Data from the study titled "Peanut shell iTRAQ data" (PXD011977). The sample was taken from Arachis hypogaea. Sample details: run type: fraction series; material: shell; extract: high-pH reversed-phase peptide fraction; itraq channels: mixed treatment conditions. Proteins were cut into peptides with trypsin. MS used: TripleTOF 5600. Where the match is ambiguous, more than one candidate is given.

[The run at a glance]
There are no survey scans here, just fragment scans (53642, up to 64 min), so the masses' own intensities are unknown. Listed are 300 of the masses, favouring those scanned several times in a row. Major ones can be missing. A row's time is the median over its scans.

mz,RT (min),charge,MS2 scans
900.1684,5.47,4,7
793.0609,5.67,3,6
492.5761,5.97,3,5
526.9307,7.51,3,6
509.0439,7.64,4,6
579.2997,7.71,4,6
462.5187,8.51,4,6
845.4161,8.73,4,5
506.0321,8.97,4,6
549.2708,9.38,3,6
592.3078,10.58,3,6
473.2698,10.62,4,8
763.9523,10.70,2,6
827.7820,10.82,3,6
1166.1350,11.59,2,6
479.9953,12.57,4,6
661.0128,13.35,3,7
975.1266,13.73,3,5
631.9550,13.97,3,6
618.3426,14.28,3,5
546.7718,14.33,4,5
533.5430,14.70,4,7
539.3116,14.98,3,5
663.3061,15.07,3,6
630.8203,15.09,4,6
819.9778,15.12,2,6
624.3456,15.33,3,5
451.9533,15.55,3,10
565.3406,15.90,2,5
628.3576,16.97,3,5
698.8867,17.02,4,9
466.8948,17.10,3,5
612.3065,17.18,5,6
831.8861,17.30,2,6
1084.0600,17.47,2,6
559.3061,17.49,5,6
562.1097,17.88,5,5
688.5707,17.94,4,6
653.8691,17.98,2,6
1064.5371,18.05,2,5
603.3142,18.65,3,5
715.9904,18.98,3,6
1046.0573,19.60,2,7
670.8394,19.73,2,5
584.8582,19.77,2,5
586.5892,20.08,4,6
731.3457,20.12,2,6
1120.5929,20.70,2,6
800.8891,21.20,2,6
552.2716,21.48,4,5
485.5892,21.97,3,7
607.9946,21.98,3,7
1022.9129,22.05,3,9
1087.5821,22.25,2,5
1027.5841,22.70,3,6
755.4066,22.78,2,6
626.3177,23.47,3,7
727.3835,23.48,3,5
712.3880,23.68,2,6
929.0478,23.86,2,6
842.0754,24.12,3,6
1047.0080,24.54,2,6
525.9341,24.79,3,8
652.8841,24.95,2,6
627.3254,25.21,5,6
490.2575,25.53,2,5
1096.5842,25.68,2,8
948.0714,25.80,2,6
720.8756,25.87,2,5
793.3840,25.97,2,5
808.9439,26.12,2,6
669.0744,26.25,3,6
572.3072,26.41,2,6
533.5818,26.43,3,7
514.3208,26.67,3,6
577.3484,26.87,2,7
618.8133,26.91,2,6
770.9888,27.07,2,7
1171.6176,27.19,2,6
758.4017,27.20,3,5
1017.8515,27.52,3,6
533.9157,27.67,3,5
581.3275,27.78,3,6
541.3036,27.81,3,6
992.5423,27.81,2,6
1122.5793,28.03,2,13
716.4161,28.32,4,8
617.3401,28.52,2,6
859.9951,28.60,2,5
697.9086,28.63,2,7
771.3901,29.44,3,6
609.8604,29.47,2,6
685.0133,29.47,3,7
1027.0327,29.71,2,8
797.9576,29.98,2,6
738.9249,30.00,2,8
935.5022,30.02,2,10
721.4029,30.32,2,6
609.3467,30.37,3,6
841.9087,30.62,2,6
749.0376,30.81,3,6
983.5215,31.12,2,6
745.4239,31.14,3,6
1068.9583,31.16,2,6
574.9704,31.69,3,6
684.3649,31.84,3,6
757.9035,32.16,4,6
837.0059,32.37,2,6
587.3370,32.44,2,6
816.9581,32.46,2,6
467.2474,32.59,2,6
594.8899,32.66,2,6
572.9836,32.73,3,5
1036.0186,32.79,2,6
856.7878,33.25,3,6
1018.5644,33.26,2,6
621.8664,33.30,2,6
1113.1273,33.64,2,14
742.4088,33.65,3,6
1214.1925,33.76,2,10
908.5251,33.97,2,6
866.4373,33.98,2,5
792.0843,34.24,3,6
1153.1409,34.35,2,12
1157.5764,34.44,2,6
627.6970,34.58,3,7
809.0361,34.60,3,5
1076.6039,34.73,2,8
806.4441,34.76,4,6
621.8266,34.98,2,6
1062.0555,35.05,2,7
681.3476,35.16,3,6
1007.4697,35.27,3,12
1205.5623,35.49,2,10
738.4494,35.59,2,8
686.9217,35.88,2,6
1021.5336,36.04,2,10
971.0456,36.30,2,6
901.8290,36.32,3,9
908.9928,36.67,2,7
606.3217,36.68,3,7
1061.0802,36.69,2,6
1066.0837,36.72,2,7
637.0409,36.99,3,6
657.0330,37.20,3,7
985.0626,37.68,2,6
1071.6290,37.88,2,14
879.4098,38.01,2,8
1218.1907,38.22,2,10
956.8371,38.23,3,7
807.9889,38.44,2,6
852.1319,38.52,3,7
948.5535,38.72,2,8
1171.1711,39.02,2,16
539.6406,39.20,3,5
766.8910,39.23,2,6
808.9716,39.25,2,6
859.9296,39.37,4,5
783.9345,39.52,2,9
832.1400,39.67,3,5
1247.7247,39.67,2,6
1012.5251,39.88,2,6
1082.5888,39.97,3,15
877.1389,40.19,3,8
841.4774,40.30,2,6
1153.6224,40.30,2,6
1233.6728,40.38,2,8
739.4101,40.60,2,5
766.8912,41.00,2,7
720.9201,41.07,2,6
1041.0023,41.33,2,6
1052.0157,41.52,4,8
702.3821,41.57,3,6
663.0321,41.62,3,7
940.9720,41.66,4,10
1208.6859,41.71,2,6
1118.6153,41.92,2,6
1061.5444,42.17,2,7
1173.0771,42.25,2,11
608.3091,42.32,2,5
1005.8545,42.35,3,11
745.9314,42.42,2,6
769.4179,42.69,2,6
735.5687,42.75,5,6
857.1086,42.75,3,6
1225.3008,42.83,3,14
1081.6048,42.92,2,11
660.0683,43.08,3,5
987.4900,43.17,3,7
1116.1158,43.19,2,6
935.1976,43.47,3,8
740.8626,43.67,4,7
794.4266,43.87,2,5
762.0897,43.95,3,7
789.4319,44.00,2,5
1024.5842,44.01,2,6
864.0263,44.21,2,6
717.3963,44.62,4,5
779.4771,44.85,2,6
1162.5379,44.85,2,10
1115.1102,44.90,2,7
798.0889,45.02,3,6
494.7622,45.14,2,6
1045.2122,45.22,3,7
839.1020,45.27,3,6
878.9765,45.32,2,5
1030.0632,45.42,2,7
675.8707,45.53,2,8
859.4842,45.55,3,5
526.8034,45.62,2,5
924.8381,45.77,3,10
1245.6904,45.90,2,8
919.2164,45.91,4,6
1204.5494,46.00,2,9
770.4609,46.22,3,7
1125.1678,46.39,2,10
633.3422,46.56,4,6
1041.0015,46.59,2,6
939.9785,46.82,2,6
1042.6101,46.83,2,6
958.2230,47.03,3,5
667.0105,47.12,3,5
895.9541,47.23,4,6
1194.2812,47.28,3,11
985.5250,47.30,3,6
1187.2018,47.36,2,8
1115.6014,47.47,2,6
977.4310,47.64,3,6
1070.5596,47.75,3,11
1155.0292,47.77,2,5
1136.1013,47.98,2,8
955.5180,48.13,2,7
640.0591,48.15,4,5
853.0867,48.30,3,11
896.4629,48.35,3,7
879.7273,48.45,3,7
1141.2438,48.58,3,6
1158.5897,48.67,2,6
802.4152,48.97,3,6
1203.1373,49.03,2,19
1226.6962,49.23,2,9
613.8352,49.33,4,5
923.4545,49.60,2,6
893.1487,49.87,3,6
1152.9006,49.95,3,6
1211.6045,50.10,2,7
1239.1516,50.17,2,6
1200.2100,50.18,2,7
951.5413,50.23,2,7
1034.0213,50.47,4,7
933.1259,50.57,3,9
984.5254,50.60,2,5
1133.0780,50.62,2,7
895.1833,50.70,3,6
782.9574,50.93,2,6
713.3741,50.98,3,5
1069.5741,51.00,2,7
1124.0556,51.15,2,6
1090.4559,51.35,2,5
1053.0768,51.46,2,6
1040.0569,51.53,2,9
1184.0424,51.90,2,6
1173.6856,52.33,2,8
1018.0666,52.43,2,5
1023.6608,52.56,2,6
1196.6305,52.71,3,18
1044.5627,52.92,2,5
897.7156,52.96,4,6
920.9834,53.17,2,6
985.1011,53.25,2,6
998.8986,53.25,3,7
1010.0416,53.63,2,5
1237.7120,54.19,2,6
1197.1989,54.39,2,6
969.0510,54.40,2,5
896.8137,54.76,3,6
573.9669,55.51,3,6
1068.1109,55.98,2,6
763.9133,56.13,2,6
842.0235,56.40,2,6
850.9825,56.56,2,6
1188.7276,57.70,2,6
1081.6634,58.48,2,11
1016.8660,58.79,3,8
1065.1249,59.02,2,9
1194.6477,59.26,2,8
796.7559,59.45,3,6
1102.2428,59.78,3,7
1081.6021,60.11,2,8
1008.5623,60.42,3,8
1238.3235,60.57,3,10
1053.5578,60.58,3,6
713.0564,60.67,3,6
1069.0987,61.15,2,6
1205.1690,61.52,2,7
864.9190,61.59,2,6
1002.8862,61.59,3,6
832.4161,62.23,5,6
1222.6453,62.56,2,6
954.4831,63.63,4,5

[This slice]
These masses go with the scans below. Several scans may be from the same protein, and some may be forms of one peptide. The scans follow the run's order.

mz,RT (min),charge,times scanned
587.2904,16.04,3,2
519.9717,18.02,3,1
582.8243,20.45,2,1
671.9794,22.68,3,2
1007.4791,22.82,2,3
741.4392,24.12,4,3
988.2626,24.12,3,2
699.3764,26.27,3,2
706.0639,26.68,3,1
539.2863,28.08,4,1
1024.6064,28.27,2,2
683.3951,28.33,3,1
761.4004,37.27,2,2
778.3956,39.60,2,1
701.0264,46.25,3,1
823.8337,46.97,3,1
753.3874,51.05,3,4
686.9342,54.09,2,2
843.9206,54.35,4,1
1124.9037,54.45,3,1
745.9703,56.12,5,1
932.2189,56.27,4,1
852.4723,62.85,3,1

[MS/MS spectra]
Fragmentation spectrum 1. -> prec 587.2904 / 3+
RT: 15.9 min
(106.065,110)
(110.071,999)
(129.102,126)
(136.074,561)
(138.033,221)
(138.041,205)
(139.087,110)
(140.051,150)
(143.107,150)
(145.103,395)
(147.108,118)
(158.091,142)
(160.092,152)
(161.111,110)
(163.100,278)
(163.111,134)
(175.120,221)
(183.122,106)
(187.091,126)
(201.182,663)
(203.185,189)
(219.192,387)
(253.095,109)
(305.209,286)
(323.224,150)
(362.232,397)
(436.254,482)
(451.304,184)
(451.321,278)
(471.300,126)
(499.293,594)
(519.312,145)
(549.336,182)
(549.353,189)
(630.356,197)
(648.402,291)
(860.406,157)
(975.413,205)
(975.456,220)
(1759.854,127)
Peak assignments: 175.120 -> y1, 630.356 -> y5, 860.406 -> y7, 975.456 -> y8, 436.254 -> b1, 549.336 -> b2, 648.402 -> b3, 158.091 -> y1-NH3, 110.071 -> immonium H
Proposed sequence: [+304.2054]-MLVHDDDELNVR
Probability: 0.99
Other possibilities: none

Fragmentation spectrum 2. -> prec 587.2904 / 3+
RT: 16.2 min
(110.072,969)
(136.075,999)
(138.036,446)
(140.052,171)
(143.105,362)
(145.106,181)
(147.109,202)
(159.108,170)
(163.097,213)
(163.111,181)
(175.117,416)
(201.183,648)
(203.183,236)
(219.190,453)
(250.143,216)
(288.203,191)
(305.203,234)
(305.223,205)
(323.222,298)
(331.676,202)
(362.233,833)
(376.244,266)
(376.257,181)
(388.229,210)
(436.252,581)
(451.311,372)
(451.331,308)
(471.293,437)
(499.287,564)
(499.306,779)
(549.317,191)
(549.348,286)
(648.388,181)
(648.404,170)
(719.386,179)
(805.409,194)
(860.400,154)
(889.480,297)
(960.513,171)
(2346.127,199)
Same precursor as scan 1 and at about the same time. Shared peaks include that scan's b1, b2, b3, y1 and y7.
Peak assignments: 175.117 -> y1, 388.229 -> y3, 860.400 -> y7, 436.252 -> b1, 549.348 -> b2, 648.404 -> b3, 110.072 -> immonium H
Proposed sequence: [+304.2054]-MLVHDDDELNVR
Probability: 0.99
Other possibilities: none

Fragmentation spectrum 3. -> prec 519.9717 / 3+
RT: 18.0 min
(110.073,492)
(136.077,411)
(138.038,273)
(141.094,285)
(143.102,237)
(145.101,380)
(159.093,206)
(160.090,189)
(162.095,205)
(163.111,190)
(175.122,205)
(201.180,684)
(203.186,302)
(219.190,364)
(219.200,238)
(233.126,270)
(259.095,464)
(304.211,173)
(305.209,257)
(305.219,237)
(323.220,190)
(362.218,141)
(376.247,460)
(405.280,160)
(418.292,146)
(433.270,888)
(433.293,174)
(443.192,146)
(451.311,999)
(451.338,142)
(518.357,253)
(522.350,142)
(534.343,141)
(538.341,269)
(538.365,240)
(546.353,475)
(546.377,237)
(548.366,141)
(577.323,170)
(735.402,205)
Peak assignments: 451.311 -> y1, 538.341 -> y2, 376.247 -> b1, 433.270 -> b2, 546.353 -> b3, 405.280 -> a2, 518.357 -> a3, 136.077 -> immonium Y, 305.209 -> intact tag
Proposed sequence: [+304.2054]-AGIPYTLSK[+304.2054]
Probability: 0.99
Other possibilities: none

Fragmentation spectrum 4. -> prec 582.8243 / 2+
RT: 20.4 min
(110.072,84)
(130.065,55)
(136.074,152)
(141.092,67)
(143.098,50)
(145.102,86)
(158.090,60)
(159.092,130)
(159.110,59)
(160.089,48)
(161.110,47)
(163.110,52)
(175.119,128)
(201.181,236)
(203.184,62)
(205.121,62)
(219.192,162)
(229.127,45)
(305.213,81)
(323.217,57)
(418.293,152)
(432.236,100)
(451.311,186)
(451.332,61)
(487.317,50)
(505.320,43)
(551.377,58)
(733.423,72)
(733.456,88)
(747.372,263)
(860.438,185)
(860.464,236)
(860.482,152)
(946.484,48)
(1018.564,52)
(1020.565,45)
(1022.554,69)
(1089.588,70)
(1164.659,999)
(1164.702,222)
Peak assignments: 175.119 -> y1, 432.236 -> y3, 747.372 -> y6, 418.293 -> b1, 505.320 -> b2, 733.423 -> b4, 158.090 -> y1-NH3, 229.127 -> y2-NH3, 487.317 -> b2-H2O, 1164.659 -> p, 159.092 -> immonium W, 305.213 -> intact tag
Proposed sequence: [+304.2054]-LSVEWAR
Probability: 0.98
Other possibilities: none

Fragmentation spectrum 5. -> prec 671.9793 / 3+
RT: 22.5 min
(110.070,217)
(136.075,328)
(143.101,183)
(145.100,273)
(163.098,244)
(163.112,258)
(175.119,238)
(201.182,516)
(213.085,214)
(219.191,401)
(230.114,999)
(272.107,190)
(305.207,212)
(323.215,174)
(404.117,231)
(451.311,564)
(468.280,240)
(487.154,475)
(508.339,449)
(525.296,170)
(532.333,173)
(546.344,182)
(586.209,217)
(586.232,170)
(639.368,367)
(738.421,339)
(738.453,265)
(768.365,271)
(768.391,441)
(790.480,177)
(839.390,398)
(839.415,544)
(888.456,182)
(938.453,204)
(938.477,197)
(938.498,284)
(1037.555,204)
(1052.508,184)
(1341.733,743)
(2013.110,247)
Peak assignments: 230.114 -> y2, 468.280 -> b1, 525.296 -> b2, 768.391 -> b4, 839.415 -> b5, 938.498 -> b6, 213.085 -> y2-NH3, 136.075 -> immonium Y
Proposed sequence: [+304.2054]-YGQDAVNVGDEGGFAPN
Probability: 0.90
Other possibilities: none

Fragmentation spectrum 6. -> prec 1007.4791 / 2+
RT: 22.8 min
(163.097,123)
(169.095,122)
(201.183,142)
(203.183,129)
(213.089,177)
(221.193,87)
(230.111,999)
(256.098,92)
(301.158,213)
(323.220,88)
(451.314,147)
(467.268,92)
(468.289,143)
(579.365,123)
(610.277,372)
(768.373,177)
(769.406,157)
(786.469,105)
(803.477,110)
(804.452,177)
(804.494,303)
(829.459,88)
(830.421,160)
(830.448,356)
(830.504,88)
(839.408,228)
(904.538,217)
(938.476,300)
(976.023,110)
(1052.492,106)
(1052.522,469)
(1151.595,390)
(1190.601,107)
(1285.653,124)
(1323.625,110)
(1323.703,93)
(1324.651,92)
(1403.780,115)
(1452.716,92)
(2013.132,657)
The same neutral mass as scan 5, in a different charge state and at about the same time. Recurring here: that scan's b4, b5, b6 and y2.
Peak assignments: 230.111 -> y2, 768.373 -> b4, 839.408 -> b5, 938.476 -> b6, 1052.522 -> b7, 1151.595 -> b8, 1323.625 -> b10, 213.089 -> y2-NH3, 1190.601 -> b9-H2O
Proposed sequence: [+304.2054]-YGQDAVNVGDEGGFAPN
Probability: 0.99
Other possibilities: none

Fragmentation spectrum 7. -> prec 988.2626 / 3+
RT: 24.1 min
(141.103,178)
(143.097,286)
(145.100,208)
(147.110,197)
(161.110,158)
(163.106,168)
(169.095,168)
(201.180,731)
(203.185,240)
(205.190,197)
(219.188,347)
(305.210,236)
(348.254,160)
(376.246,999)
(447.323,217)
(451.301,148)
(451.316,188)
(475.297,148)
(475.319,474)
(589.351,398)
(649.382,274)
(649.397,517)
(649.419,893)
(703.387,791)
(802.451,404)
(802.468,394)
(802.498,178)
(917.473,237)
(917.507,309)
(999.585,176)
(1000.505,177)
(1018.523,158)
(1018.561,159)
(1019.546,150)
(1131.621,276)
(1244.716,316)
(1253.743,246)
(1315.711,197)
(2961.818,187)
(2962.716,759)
Peak assignments: 451.316 -> y1, 649.419 -> y3, 1253.743 -> y6, 376.246 -> b1, 475.319 -> b2, 589.351 -> b3, 703.387 -> b4, 802.468 -> b5, 917.507 -> b6, 1018.561 -> b7, 1131.621 -> b8, 1244.716 -> b9, 348.254 -> a1, 447.323 -> a2, 305.210 -> intact tag
Proposed sequence: [+304.2054]-AVNNVN[+0.9840]TIIAPALIGK[+304.2054]DPTK[+304.2054]
Probability: 0.98
Other possibilities: none

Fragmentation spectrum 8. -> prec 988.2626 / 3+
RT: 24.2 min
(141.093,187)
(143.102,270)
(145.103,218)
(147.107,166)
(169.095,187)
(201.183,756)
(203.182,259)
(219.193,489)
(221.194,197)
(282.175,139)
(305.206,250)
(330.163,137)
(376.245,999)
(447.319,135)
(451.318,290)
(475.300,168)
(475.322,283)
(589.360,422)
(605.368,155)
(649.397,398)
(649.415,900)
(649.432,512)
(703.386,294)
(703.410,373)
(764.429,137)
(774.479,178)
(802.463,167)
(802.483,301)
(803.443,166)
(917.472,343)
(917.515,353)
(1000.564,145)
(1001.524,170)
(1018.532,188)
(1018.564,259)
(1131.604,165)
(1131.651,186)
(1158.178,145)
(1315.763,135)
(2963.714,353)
Same precursor as scan 7 and at about the same time. Shared peaks include that scan's b1, b2, b3, b5, b6, y1 and y3.
Peak assignments: 451.318 -> y1, 649.415 -> y3, 376.245 -> b1, 475.322 -> b2, 589.360 -> b3, 703.410 -> b4, 802.463 -> b5, 917.515 -> b6, 1018.532 -> b7, 1131.651 -> b8, 1315.763 -> b10, 1001.524 -> b7-NH3, 447.319 -> a2, 774.479 -> a5
Proposed sequence: [+304.2054]-AVNNVN[+0.9840]TIIAPALIGK[+304.2054]DPTK[+304.2054]
Probability: 0.95
Other possibilities: none

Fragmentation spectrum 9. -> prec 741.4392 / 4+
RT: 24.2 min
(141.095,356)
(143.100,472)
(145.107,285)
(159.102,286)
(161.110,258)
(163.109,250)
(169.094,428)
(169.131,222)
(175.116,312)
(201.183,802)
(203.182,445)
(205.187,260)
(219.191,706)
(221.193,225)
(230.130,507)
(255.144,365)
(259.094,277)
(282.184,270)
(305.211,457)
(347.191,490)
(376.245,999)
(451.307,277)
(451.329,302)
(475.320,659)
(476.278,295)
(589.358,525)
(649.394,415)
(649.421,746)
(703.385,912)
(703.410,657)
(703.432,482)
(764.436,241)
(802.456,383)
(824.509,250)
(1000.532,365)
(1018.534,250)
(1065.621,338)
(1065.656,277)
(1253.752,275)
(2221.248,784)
Same neutral mass as scan 7, in a different charge state and at about the same time. The peaks in common include that scan's b1, b2, b3, b5, y1, y3 and y6.
Peak assignments: 451.307 -> y1, 649.421 -> y3, 764.436 -> y4, 1253.752 -> y6, 824.509 -> y10^2, 376.245 -> b1, 475.320 -> b2, 589.358 -> b3, 703.410 -> b4, 802.456 -> b5, 1018.534 -> b7, 1000.532 -> b7-H2O, 305.211 -> intact tag
Proposed sequence: [+304.2054]-AVNNVN[+0.9840]TIIAPALIGK[+304.2054]DPTK[+304.2054]
Probability: 0.85
Other possibilities: other (prob. 0.15)

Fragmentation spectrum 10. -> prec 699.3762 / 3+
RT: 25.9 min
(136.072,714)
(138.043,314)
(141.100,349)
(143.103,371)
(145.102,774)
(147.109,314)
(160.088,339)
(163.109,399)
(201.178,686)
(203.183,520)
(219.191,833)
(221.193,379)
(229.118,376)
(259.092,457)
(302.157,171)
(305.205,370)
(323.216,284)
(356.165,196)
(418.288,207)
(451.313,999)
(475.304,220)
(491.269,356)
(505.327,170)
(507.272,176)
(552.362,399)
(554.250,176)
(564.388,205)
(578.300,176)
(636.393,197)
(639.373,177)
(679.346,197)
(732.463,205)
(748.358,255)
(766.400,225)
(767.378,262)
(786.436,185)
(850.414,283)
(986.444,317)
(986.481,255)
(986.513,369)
Peak assignments: 451.313 -> y1, 552.362 -> y2, 491.269 -> b2, 578.300 -> b3, 679.346 -> b4, 986.481 -> b7, 748.358 -> b5-H2O, 136.072 -> immonium Y
Proposed sequence: [+304.2054]-AN[+0.9840]STSYGLAAGVFTK[+304.2054]
Probability: 0.98
Other possibilities: none

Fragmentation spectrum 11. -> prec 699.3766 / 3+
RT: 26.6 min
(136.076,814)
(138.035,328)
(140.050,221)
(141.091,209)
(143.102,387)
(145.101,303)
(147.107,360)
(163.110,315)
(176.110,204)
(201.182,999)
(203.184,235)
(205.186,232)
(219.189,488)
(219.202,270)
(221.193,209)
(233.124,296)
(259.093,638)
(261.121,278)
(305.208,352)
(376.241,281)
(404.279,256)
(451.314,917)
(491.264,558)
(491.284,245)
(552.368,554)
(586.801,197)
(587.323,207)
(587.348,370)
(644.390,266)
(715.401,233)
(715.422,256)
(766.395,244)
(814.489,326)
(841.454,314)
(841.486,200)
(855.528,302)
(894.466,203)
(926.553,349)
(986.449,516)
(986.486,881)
The same precursor as scan 10. Shared peaks include that scan's b7, y1 and y2.
Peak assignments: 451.314 -> y1, 552.368 -> y2, 855.528 -> y5, 926.553 -> y6, 491.284 -> b2, 766.395 -> b5, 986.486 -> b7, 136.076 -> immonium Y
Proposed sequence: [+304.2054]-AN[+0.9840]STSYGLAAGVFTK[+304.2054]
Probability: 0.95
Other possibilities: none

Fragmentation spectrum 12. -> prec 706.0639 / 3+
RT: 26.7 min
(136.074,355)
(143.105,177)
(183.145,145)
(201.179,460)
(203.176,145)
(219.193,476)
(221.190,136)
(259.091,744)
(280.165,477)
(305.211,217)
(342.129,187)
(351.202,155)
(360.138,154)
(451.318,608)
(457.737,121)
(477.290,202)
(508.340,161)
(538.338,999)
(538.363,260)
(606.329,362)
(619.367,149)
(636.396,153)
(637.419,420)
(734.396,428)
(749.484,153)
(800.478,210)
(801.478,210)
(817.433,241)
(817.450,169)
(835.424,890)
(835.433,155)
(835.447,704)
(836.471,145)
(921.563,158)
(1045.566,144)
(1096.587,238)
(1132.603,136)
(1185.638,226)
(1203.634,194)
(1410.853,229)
Peak assignments: 451.318 -> y1, 538.338 -> y2, 637.419 -> y3, 800.478 -> y4, 477.290 -> b2, 606.329 -> b3, 734.396 -> b4, 835.447 -> b5, 1045.566 -> b7, 1132.603 -> b8, 1203.634 -> b9, 817.433 -> b5-H2O, 1185.638 -> b9-H2O, 136.074 -> immonium Y, 305.211 -> intact tag, 801.478 -> y4+i
Proposed sequence: [+304.2054]-TAEQTPLSALYVSK[+304.2054]
Probability: 0.99
Other possibilities: none

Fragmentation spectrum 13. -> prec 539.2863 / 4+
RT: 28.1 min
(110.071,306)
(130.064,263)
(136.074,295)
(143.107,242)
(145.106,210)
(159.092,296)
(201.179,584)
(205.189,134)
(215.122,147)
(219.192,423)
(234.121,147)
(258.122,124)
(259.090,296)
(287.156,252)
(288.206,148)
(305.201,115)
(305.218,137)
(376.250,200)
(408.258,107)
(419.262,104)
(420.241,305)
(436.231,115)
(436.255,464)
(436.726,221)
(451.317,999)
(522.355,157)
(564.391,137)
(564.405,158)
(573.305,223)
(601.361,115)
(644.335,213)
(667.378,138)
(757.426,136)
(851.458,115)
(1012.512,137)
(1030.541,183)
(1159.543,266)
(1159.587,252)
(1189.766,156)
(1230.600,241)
Peak assignments: 451.317 -> y1, 564.405 -> y2, 436.255 -> b1, 573.305 -> b2, 287.156 -> b2^2, 757.426 -> b4, 436.726 -> b5^2, 1030.541 -> b7, 1159.587 -> b8, 1230.600 -> b9, 851.458 -> y13-NH3^2, 1012.512 -> b7-H2O, 408.258 -> a1, 110.071 -> immonium H
Proposed sequence: [+304.2054]-MHALDTGEAVNFLK[+304.2054]
Probability: 0.99
Other possibilities: none

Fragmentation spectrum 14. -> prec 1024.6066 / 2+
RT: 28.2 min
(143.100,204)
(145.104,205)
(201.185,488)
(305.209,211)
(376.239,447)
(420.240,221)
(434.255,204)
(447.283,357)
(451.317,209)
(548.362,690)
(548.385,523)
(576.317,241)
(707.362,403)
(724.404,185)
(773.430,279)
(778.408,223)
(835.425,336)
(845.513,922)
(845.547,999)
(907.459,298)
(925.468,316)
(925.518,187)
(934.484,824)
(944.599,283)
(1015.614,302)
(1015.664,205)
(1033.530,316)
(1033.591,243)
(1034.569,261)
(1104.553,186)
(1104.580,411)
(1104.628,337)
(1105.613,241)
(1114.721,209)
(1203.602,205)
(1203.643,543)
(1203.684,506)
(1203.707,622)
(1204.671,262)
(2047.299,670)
Peak assignments: 451.317 -> y1, 548.362 -> y2, 845.547 -> y5, 944.599 -> y6, 1015.664 -> y7, 1114.721 -> y8, 447.283 -> b2, 576.317 -> b3, 707.362 -> b4, 835.425 -> b5, 934.484 -> b6, 1104.580 -> b8, 1203.684 -> b9, 1015.614 -> p-H2O^2, 305.209 -> intact tag
Proposed sequence: [+304.2054]-AAEMQVVAVPSLPK[+304.2054]
Probability: 0.99
Other possibilities: none

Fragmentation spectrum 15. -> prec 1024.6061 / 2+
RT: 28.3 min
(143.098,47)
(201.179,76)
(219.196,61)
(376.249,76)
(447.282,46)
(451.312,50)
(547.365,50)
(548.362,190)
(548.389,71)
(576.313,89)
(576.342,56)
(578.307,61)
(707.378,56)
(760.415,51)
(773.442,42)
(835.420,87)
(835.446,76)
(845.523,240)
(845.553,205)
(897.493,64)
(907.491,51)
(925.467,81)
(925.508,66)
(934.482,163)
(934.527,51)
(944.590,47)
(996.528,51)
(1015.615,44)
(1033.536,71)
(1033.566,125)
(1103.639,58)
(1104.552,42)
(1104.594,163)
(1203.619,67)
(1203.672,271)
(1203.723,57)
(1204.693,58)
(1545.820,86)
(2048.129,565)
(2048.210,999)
The same precursor as scan 14 and at about the same time. Recurring here: scan 14's b5, b6, b8, b9, y1, y2, y5 and y6.
Peak assignments: 451.312 -> y1, 548.362 -> y2, 845.553 -> y5, 944.590 -> y6, 376.249 -> b1, 447.282 -> b2, 576.313 -> b3, 707.378 -> b4, 835.420 -> b5, 934.482 -> b6, 1033.566 -> b7, 1104.594 -> b8, 1203.672 -> b9, 1015.615 -> p-H2O^2
Proposed sequence: [+304.2054]-AAEMQVVAVPSLPK[+304.2054]
Probability: 0.99
Other possibilities: none

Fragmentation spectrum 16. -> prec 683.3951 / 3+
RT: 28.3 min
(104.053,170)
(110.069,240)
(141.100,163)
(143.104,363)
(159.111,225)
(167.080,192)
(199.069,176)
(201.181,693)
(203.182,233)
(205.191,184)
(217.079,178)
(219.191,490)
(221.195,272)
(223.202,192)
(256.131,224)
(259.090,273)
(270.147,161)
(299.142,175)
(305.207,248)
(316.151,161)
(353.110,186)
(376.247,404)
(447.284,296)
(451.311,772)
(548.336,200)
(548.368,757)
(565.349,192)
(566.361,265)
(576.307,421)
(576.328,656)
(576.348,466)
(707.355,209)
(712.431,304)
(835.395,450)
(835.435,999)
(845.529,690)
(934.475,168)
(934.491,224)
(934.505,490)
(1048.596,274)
The same neutral mass as scan 15, in a different charge state and at about the same time. Shared peaks include scan 15's b1, b2, b3, b5, b6, y1 and y2.
Peak assignments: 451.311 -> y1, 548.368 -> y2, 845.529 -> y5, 376.247 -> b1, 447.284 -> b2, 576.328 -> b3, 707.355 -> b4, 835.435 -> b5, 934.491 -> b6, 548.336 -> a3, 104.053 -> immonium M
Proposed sequence: [+304.2054]-AAEMQVVAVPSLPK[+304.2054]
Probability: 0.99
Other possibilities: none

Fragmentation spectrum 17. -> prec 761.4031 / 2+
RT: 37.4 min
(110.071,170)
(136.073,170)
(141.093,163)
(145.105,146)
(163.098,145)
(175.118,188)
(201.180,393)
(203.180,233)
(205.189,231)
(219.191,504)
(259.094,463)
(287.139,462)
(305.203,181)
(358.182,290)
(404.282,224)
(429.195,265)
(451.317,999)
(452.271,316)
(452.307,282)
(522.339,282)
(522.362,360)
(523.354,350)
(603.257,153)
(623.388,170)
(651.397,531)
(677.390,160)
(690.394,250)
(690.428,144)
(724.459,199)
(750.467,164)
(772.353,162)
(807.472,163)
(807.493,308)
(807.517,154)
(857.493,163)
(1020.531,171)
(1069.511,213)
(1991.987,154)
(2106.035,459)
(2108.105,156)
Peak assignments: 451.317 -> y1, 522.362 -> y2, 651.397 -> y3, 750.467 -> y4, 807.493 -> y5, 287.139 -> b2, 358.182 -> b3, 772.353 -> b7, 452.271 -> y6-NH3^2, 429.195 -> int LAED
Proposed sequence: [+42.0106]-MLAEDLGVEAK[+304.2054]
Probability: 0.99
Other possibilities: none

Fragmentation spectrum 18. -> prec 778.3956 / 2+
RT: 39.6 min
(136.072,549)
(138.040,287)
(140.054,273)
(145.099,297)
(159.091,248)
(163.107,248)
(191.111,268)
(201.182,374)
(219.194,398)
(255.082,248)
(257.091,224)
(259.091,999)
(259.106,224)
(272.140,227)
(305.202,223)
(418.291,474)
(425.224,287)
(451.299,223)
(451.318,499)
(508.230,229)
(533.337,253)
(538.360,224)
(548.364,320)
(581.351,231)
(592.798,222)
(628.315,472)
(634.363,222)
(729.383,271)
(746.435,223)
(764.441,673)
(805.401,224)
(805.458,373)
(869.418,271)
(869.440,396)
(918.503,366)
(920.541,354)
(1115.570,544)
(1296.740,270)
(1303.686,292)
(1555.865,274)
Peak assignments: none
Proposed sequence: no reliable match

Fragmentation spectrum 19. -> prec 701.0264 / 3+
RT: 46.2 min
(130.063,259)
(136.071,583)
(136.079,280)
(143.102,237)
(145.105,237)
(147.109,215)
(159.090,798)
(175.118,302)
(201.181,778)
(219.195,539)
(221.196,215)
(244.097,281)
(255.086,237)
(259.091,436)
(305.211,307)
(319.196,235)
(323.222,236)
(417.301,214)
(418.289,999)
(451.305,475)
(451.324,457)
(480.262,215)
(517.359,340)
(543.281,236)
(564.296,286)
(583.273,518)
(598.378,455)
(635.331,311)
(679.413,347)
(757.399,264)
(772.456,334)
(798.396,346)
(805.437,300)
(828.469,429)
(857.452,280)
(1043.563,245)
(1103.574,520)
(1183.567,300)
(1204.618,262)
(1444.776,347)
Peak assignments: 175.118 -> y1, 564.296 -> y5, 635.331 -> y6, 798.396 -> y7, 1183.567 -> y12, 418.289 -> b1, 805.437 -> b4, 1204.618 -> b9, 305.211 -> intact tag
Proposed sequence: [+304.2054]-IEEELGSAAVYAGANFR
Probability: 0.99
Other possibilities: none

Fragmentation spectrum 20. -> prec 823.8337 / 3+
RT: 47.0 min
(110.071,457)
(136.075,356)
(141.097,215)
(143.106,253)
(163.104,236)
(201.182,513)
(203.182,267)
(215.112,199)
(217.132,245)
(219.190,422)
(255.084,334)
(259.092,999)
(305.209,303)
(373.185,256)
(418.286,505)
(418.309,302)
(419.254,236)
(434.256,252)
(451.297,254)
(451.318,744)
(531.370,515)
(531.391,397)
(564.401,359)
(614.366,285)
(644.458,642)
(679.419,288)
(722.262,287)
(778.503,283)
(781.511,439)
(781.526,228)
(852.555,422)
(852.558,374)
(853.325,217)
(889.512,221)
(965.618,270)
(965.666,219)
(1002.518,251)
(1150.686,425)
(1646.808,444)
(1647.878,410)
Peak assignments: 451.318 -> y1, 564.401 -> y2, 679.419 -> y3, 778.503 -> y4, 1150.686 -> y7, 531.391 -> b2, 644.458 -> b3, 781.526 -> b4, 852.558 -> b5, 373.185 -> int PFQ, 110.071 -> immonium H
Proposed sequence: [+304.2054]-LLLHAIPGSIPFQVDLK[+304.2054]
Probability: 0.99
Other possibilities: none

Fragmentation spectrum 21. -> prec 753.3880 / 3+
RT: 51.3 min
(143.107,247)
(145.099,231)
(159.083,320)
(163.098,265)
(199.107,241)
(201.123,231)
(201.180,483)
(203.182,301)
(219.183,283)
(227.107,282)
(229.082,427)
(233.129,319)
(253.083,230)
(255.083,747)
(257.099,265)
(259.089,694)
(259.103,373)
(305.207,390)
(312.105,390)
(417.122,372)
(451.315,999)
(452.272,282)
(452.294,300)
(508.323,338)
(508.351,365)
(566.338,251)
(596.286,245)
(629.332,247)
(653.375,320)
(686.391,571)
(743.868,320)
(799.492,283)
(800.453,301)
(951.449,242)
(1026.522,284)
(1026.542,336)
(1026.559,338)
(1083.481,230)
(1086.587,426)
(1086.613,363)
Peak assignments: none
Proposed sequence: unassigned

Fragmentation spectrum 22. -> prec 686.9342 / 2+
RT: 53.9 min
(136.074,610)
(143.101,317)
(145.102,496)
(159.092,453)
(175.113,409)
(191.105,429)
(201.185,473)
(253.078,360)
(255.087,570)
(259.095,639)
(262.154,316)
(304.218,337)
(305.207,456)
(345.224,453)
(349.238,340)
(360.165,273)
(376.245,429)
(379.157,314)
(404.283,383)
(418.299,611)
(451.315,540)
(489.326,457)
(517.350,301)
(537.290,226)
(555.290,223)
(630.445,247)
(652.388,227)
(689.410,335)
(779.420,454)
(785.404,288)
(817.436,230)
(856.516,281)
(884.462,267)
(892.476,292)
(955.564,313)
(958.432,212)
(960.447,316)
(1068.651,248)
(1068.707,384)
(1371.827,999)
Peak assignments: 345.224 -> y3, 856.516 -> y8, 418.299 -> b1, 630.445 -> b3
Proposed sequence: [+304.2054]-LVLLVADGLR
Probability: 0.50
Other possibilities: other (prob. 0.50)

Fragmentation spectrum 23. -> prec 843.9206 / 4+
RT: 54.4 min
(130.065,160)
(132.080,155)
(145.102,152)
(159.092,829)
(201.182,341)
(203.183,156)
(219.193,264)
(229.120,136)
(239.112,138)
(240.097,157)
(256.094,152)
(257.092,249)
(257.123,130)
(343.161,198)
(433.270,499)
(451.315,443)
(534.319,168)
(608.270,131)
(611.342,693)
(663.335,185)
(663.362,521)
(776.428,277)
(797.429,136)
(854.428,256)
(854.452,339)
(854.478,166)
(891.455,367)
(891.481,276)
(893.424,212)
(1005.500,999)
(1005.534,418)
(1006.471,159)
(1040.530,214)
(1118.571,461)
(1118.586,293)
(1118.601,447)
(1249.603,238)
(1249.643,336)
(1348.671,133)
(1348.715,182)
Peak assignments: 451.315 -> y1, 611.342 -> y2, 797.429 -> y3, 854.452 -> y4, 1040.530 -> y5, 433.270 -> b1, 534.319 -> b2, 663.362 -> b3, 891.481 -> b5, 1118.601 -> b7, 1249.643 -> b8, 1348.715 -> b9, 229.120 -> int ID, 257.123 -> int QQ, 343.161 -> int IDN, 159.092 -> immonium W
Proposed sequence: [+304.2054]-QTEIDNLMVQQLDGTVNEWGWC[+57.0215]K[+304.2054]
Probability: 0.99
Other possibilities: none

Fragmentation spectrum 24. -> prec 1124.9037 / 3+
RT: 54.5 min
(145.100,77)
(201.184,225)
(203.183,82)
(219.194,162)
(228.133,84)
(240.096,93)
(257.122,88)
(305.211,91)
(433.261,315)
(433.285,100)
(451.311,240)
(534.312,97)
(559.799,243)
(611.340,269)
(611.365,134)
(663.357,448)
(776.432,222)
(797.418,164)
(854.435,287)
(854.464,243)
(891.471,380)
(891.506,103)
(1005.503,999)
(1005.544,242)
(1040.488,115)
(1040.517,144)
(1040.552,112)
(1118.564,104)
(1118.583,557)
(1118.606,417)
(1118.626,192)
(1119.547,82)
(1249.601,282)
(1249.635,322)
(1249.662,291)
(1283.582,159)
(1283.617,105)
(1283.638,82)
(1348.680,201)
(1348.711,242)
Same neutral mass as scan 23, at another charge and at about the same time. Recurring here: scan 23's b7, b8, b9, y1, y2, y3, y4 and y5.
Peak assignments: 451.311 -> y1, 611.340 -> y2, 797.418 -> y3, 854.435 -> y4, 1040.517 -> y5, 1283.617 -> y7, 433.261 -> b1, 534.312 -> b2, 663.357 -> b3, 776.432 -> b4, 891.471 -> b5, 1005.503 -> b6, 1118.606 -> b7, 1249.635 -> b8, 1348.711 -> b9, 1119.547 -> y16-NH3^2, 228.133 -> int NL, 257.122 -> int QQ, 305.211 -> intact tag
Proposed sequence: [+304.2054]-QTEIDNLMVQQLDGTVNEWGWC[+57.0215]K[+304.2054]
Probability: 0.99
Other possibilities: none

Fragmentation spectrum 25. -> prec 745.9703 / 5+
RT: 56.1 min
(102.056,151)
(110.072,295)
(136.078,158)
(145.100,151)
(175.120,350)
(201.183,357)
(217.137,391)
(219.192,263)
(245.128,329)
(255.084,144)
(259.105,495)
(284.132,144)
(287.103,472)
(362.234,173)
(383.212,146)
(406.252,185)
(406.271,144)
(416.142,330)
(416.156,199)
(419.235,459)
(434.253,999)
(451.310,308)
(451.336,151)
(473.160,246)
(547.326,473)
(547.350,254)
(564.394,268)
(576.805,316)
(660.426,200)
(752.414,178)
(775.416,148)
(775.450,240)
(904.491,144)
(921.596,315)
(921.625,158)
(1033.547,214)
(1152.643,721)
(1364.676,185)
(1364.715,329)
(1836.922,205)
Peak assignments: 175.120 -> y1, 1152.643 -> y9, 1364.715 -> y11, 1836.922 -> y15, 434.253 -> b1, 547.350 -> b2, 660.426 -> b3, 775.450 -> b4, 904.491 -> b5, 1033.547 -> b6, 102.056 -> immonium E, 110.072 -> immonium H
Proposed sequence: [+304.2054]-ELLDEEAEQFLMHPFIDPDPERPWLAQR
Probability: 0.90
Other possibilities: none

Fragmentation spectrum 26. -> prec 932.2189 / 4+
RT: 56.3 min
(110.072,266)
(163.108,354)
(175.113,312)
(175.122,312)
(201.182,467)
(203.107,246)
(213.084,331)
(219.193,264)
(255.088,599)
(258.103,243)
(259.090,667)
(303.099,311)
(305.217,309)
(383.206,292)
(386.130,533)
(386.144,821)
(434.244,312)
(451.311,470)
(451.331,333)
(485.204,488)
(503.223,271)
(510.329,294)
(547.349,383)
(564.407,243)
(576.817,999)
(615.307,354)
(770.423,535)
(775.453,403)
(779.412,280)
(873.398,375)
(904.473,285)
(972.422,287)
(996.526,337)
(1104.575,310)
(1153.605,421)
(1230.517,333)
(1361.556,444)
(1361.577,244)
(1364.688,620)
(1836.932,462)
The same neutral mass as scan 25, in a different charge state and at about the same time. Recurring here: scan 25's b2, b4, y1, y11 and y15.
Peak assignments: 175.122 -> y1, 770.423 -> y6, 576.817 -> y9^2, 1364.688 -> y11, 1836.932 -> y15, 547.349 -> b2, 775.453 -> b4, 1104.575 -> b7, 383.206 -> int PER, 110.072 -> immonium H
Proposed sequence: [+304.2054]-ELLDEEAEQFLMHPFIDPDPERPWLAQR
Probability: 0.90
Other possibilities: none

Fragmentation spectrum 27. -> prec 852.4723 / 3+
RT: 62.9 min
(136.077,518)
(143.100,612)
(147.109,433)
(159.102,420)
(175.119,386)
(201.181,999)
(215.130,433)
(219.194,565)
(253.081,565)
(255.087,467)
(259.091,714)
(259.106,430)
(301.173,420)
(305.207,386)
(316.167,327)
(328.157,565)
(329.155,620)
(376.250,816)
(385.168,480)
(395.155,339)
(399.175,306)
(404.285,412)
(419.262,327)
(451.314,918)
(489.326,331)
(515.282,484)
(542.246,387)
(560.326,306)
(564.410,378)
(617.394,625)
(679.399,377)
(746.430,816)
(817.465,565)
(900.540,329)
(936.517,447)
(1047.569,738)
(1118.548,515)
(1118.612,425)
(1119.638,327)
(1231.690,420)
Peak assignments: 451.314 -> y1, 564.410 -> y2, 936.517 -> y5, 376.250 -> b1, 489.326 -> b2, 617.394 -> b3, 746.430 -> b4, 817.465 -> b5, 1047.569 -> b7, 1118.612 -> b8, 1231.690 -> b9
Proposed sequence: [+304.2054]-AIQEATEALQFIENELK[+304.2054]
Probability: 0.99
Other possibilities: none

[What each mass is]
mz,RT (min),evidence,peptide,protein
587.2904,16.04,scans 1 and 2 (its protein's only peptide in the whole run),[+304.2054]-MLVHDDDELNVR,EF-hand domain-containing protein (A0A445EH84) (rests on one peptide)
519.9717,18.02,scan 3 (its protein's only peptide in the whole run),[+304.2054]-AGIPYTLSK[+304.2054],VOC domain-containing protein (A0A445EP11) (rests on one peptide)
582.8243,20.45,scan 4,[+304.2054]-LSVEWAR,RRM domain-containing protein (A0A445CPJ0)
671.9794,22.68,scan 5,[+304.2054]-YGQDAVNVGDEGGFAPN,phosphopyruvate hydratase (A0A444YP26)
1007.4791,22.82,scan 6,[+304.2054]-YGQDAVNVGDEGGFAPN,phosphopyruvate hydratase (A0A444YP26)
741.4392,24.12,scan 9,[+304.2054]-AVNNVN[+0.9840]TIIAPALIGK[+304.2054]DPTK[+304.2054],phosphopyruvate hydratase (A0A444YP26)
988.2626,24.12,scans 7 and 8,[+304.2054]-AVNNVN[+0.9840]TIIAPALIGK[+304.2054]DPTK[+304.2054],phosphopyruvate hydratase (A0A444YP26)
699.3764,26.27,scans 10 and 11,[+304.2054]-AN[+0.9840]STSYGLAAGVFTK[+304.2054],aldehyde dehydrogenase (NAD(+)) (A0A445D0R5)
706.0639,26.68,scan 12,[+304.2054]-TAEQTPLSALYVSK[+304.2054],aldehyde dehydrogenase (NAD(+)) (A0A445D0R5)
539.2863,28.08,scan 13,[+304.2054]-MHALDTGEAVNFLK[+304.2054],"Starch synthase, chloroplastic/amyloplastic (A0A445BSC4)"
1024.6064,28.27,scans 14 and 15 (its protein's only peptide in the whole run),[+304.2054]-AAEMQVVAVPSLPK[+304.2054],riboflavin kinase (A0A445DRG8) (rests on one peptide)
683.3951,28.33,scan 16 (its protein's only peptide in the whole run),[+304.2054]-AAEMQVVAVPSLPK[+304.2054],riboflavin kinase (A0A445DRG8) (rests on one peptide)
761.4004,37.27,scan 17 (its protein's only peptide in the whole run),[+42.0106]-MLAEDLGVEAK[+304.2054],KIB1-4 beta-propeller domain-containing protein (A0A445CYL2) (rests on one peptide)
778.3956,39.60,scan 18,unknown,-
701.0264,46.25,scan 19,[+304.2054]-IEEELGSAAVYAGANFR,phosphopyruvate hydratase (A0A444YP26)
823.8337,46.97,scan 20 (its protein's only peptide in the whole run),[+304.2054]-LLLHAIPGSIPFQVDLK[+304.2054],RmlD-like substrate binding domain-containing protein (A0A445EGW3) (rests on one peptide)
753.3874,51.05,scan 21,unknown,-
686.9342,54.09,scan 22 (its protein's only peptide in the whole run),[+304.2054]-LVLLVADGLR (uncertain),"GPI ethanolamine phosphate transferase 1 (A0A445CV89), if the peptide is right (rests on one peptide)"
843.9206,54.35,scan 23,[+304.2054]-QTEIDNLMVQQLDGTVNEWGWC[+57.0215]K[+304.2054],phosphopyruvate hydratase (A0A444YP26)
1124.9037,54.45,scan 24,[+304.2054]-QTEIDNLMVQQLDGTVNEWGWC[+57.0215]K[+304.2054],phosphopyruvate hydratase (A0A444YP26)
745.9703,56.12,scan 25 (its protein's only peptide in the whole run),[+304.2054]-ELLDEEAEQFLMHPFIDPDPERPWLAQR,Pectinesterase (A0A444X8G1) (rests on one peptide)
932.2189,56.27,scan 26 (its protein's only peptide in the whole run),[+304.2054]-ELLDEEAEQFLMHPFIDPDPERPWLAQR,Pectinesterase (A0A444X8G1) (rests on one peptide)
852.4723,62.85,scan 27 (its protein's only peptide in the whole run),[+304.2054]-AIQEATEALQFIENELK[+304.2054],glutathione transferase (A0A445AJQ4) (rests on one peptide)

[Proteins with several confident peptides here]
- Scans 5, 6, 7, 8, 9, 19, 23 and 24: 4 peptides of phosphopyruvate hydratase (Ahy_B06g082926, A0A444YP26). These scans cover residues 66-108, 205-221 and 422-438 of its 444 residues.
- Scans 10, 11 and 12: 2 peptides of aldehyde dehydrogenase (NAD(+)) (Ahy_A05g022516, A0A445D0R5). These scans cover residues 226-239 and 461-475 of its 542 residues.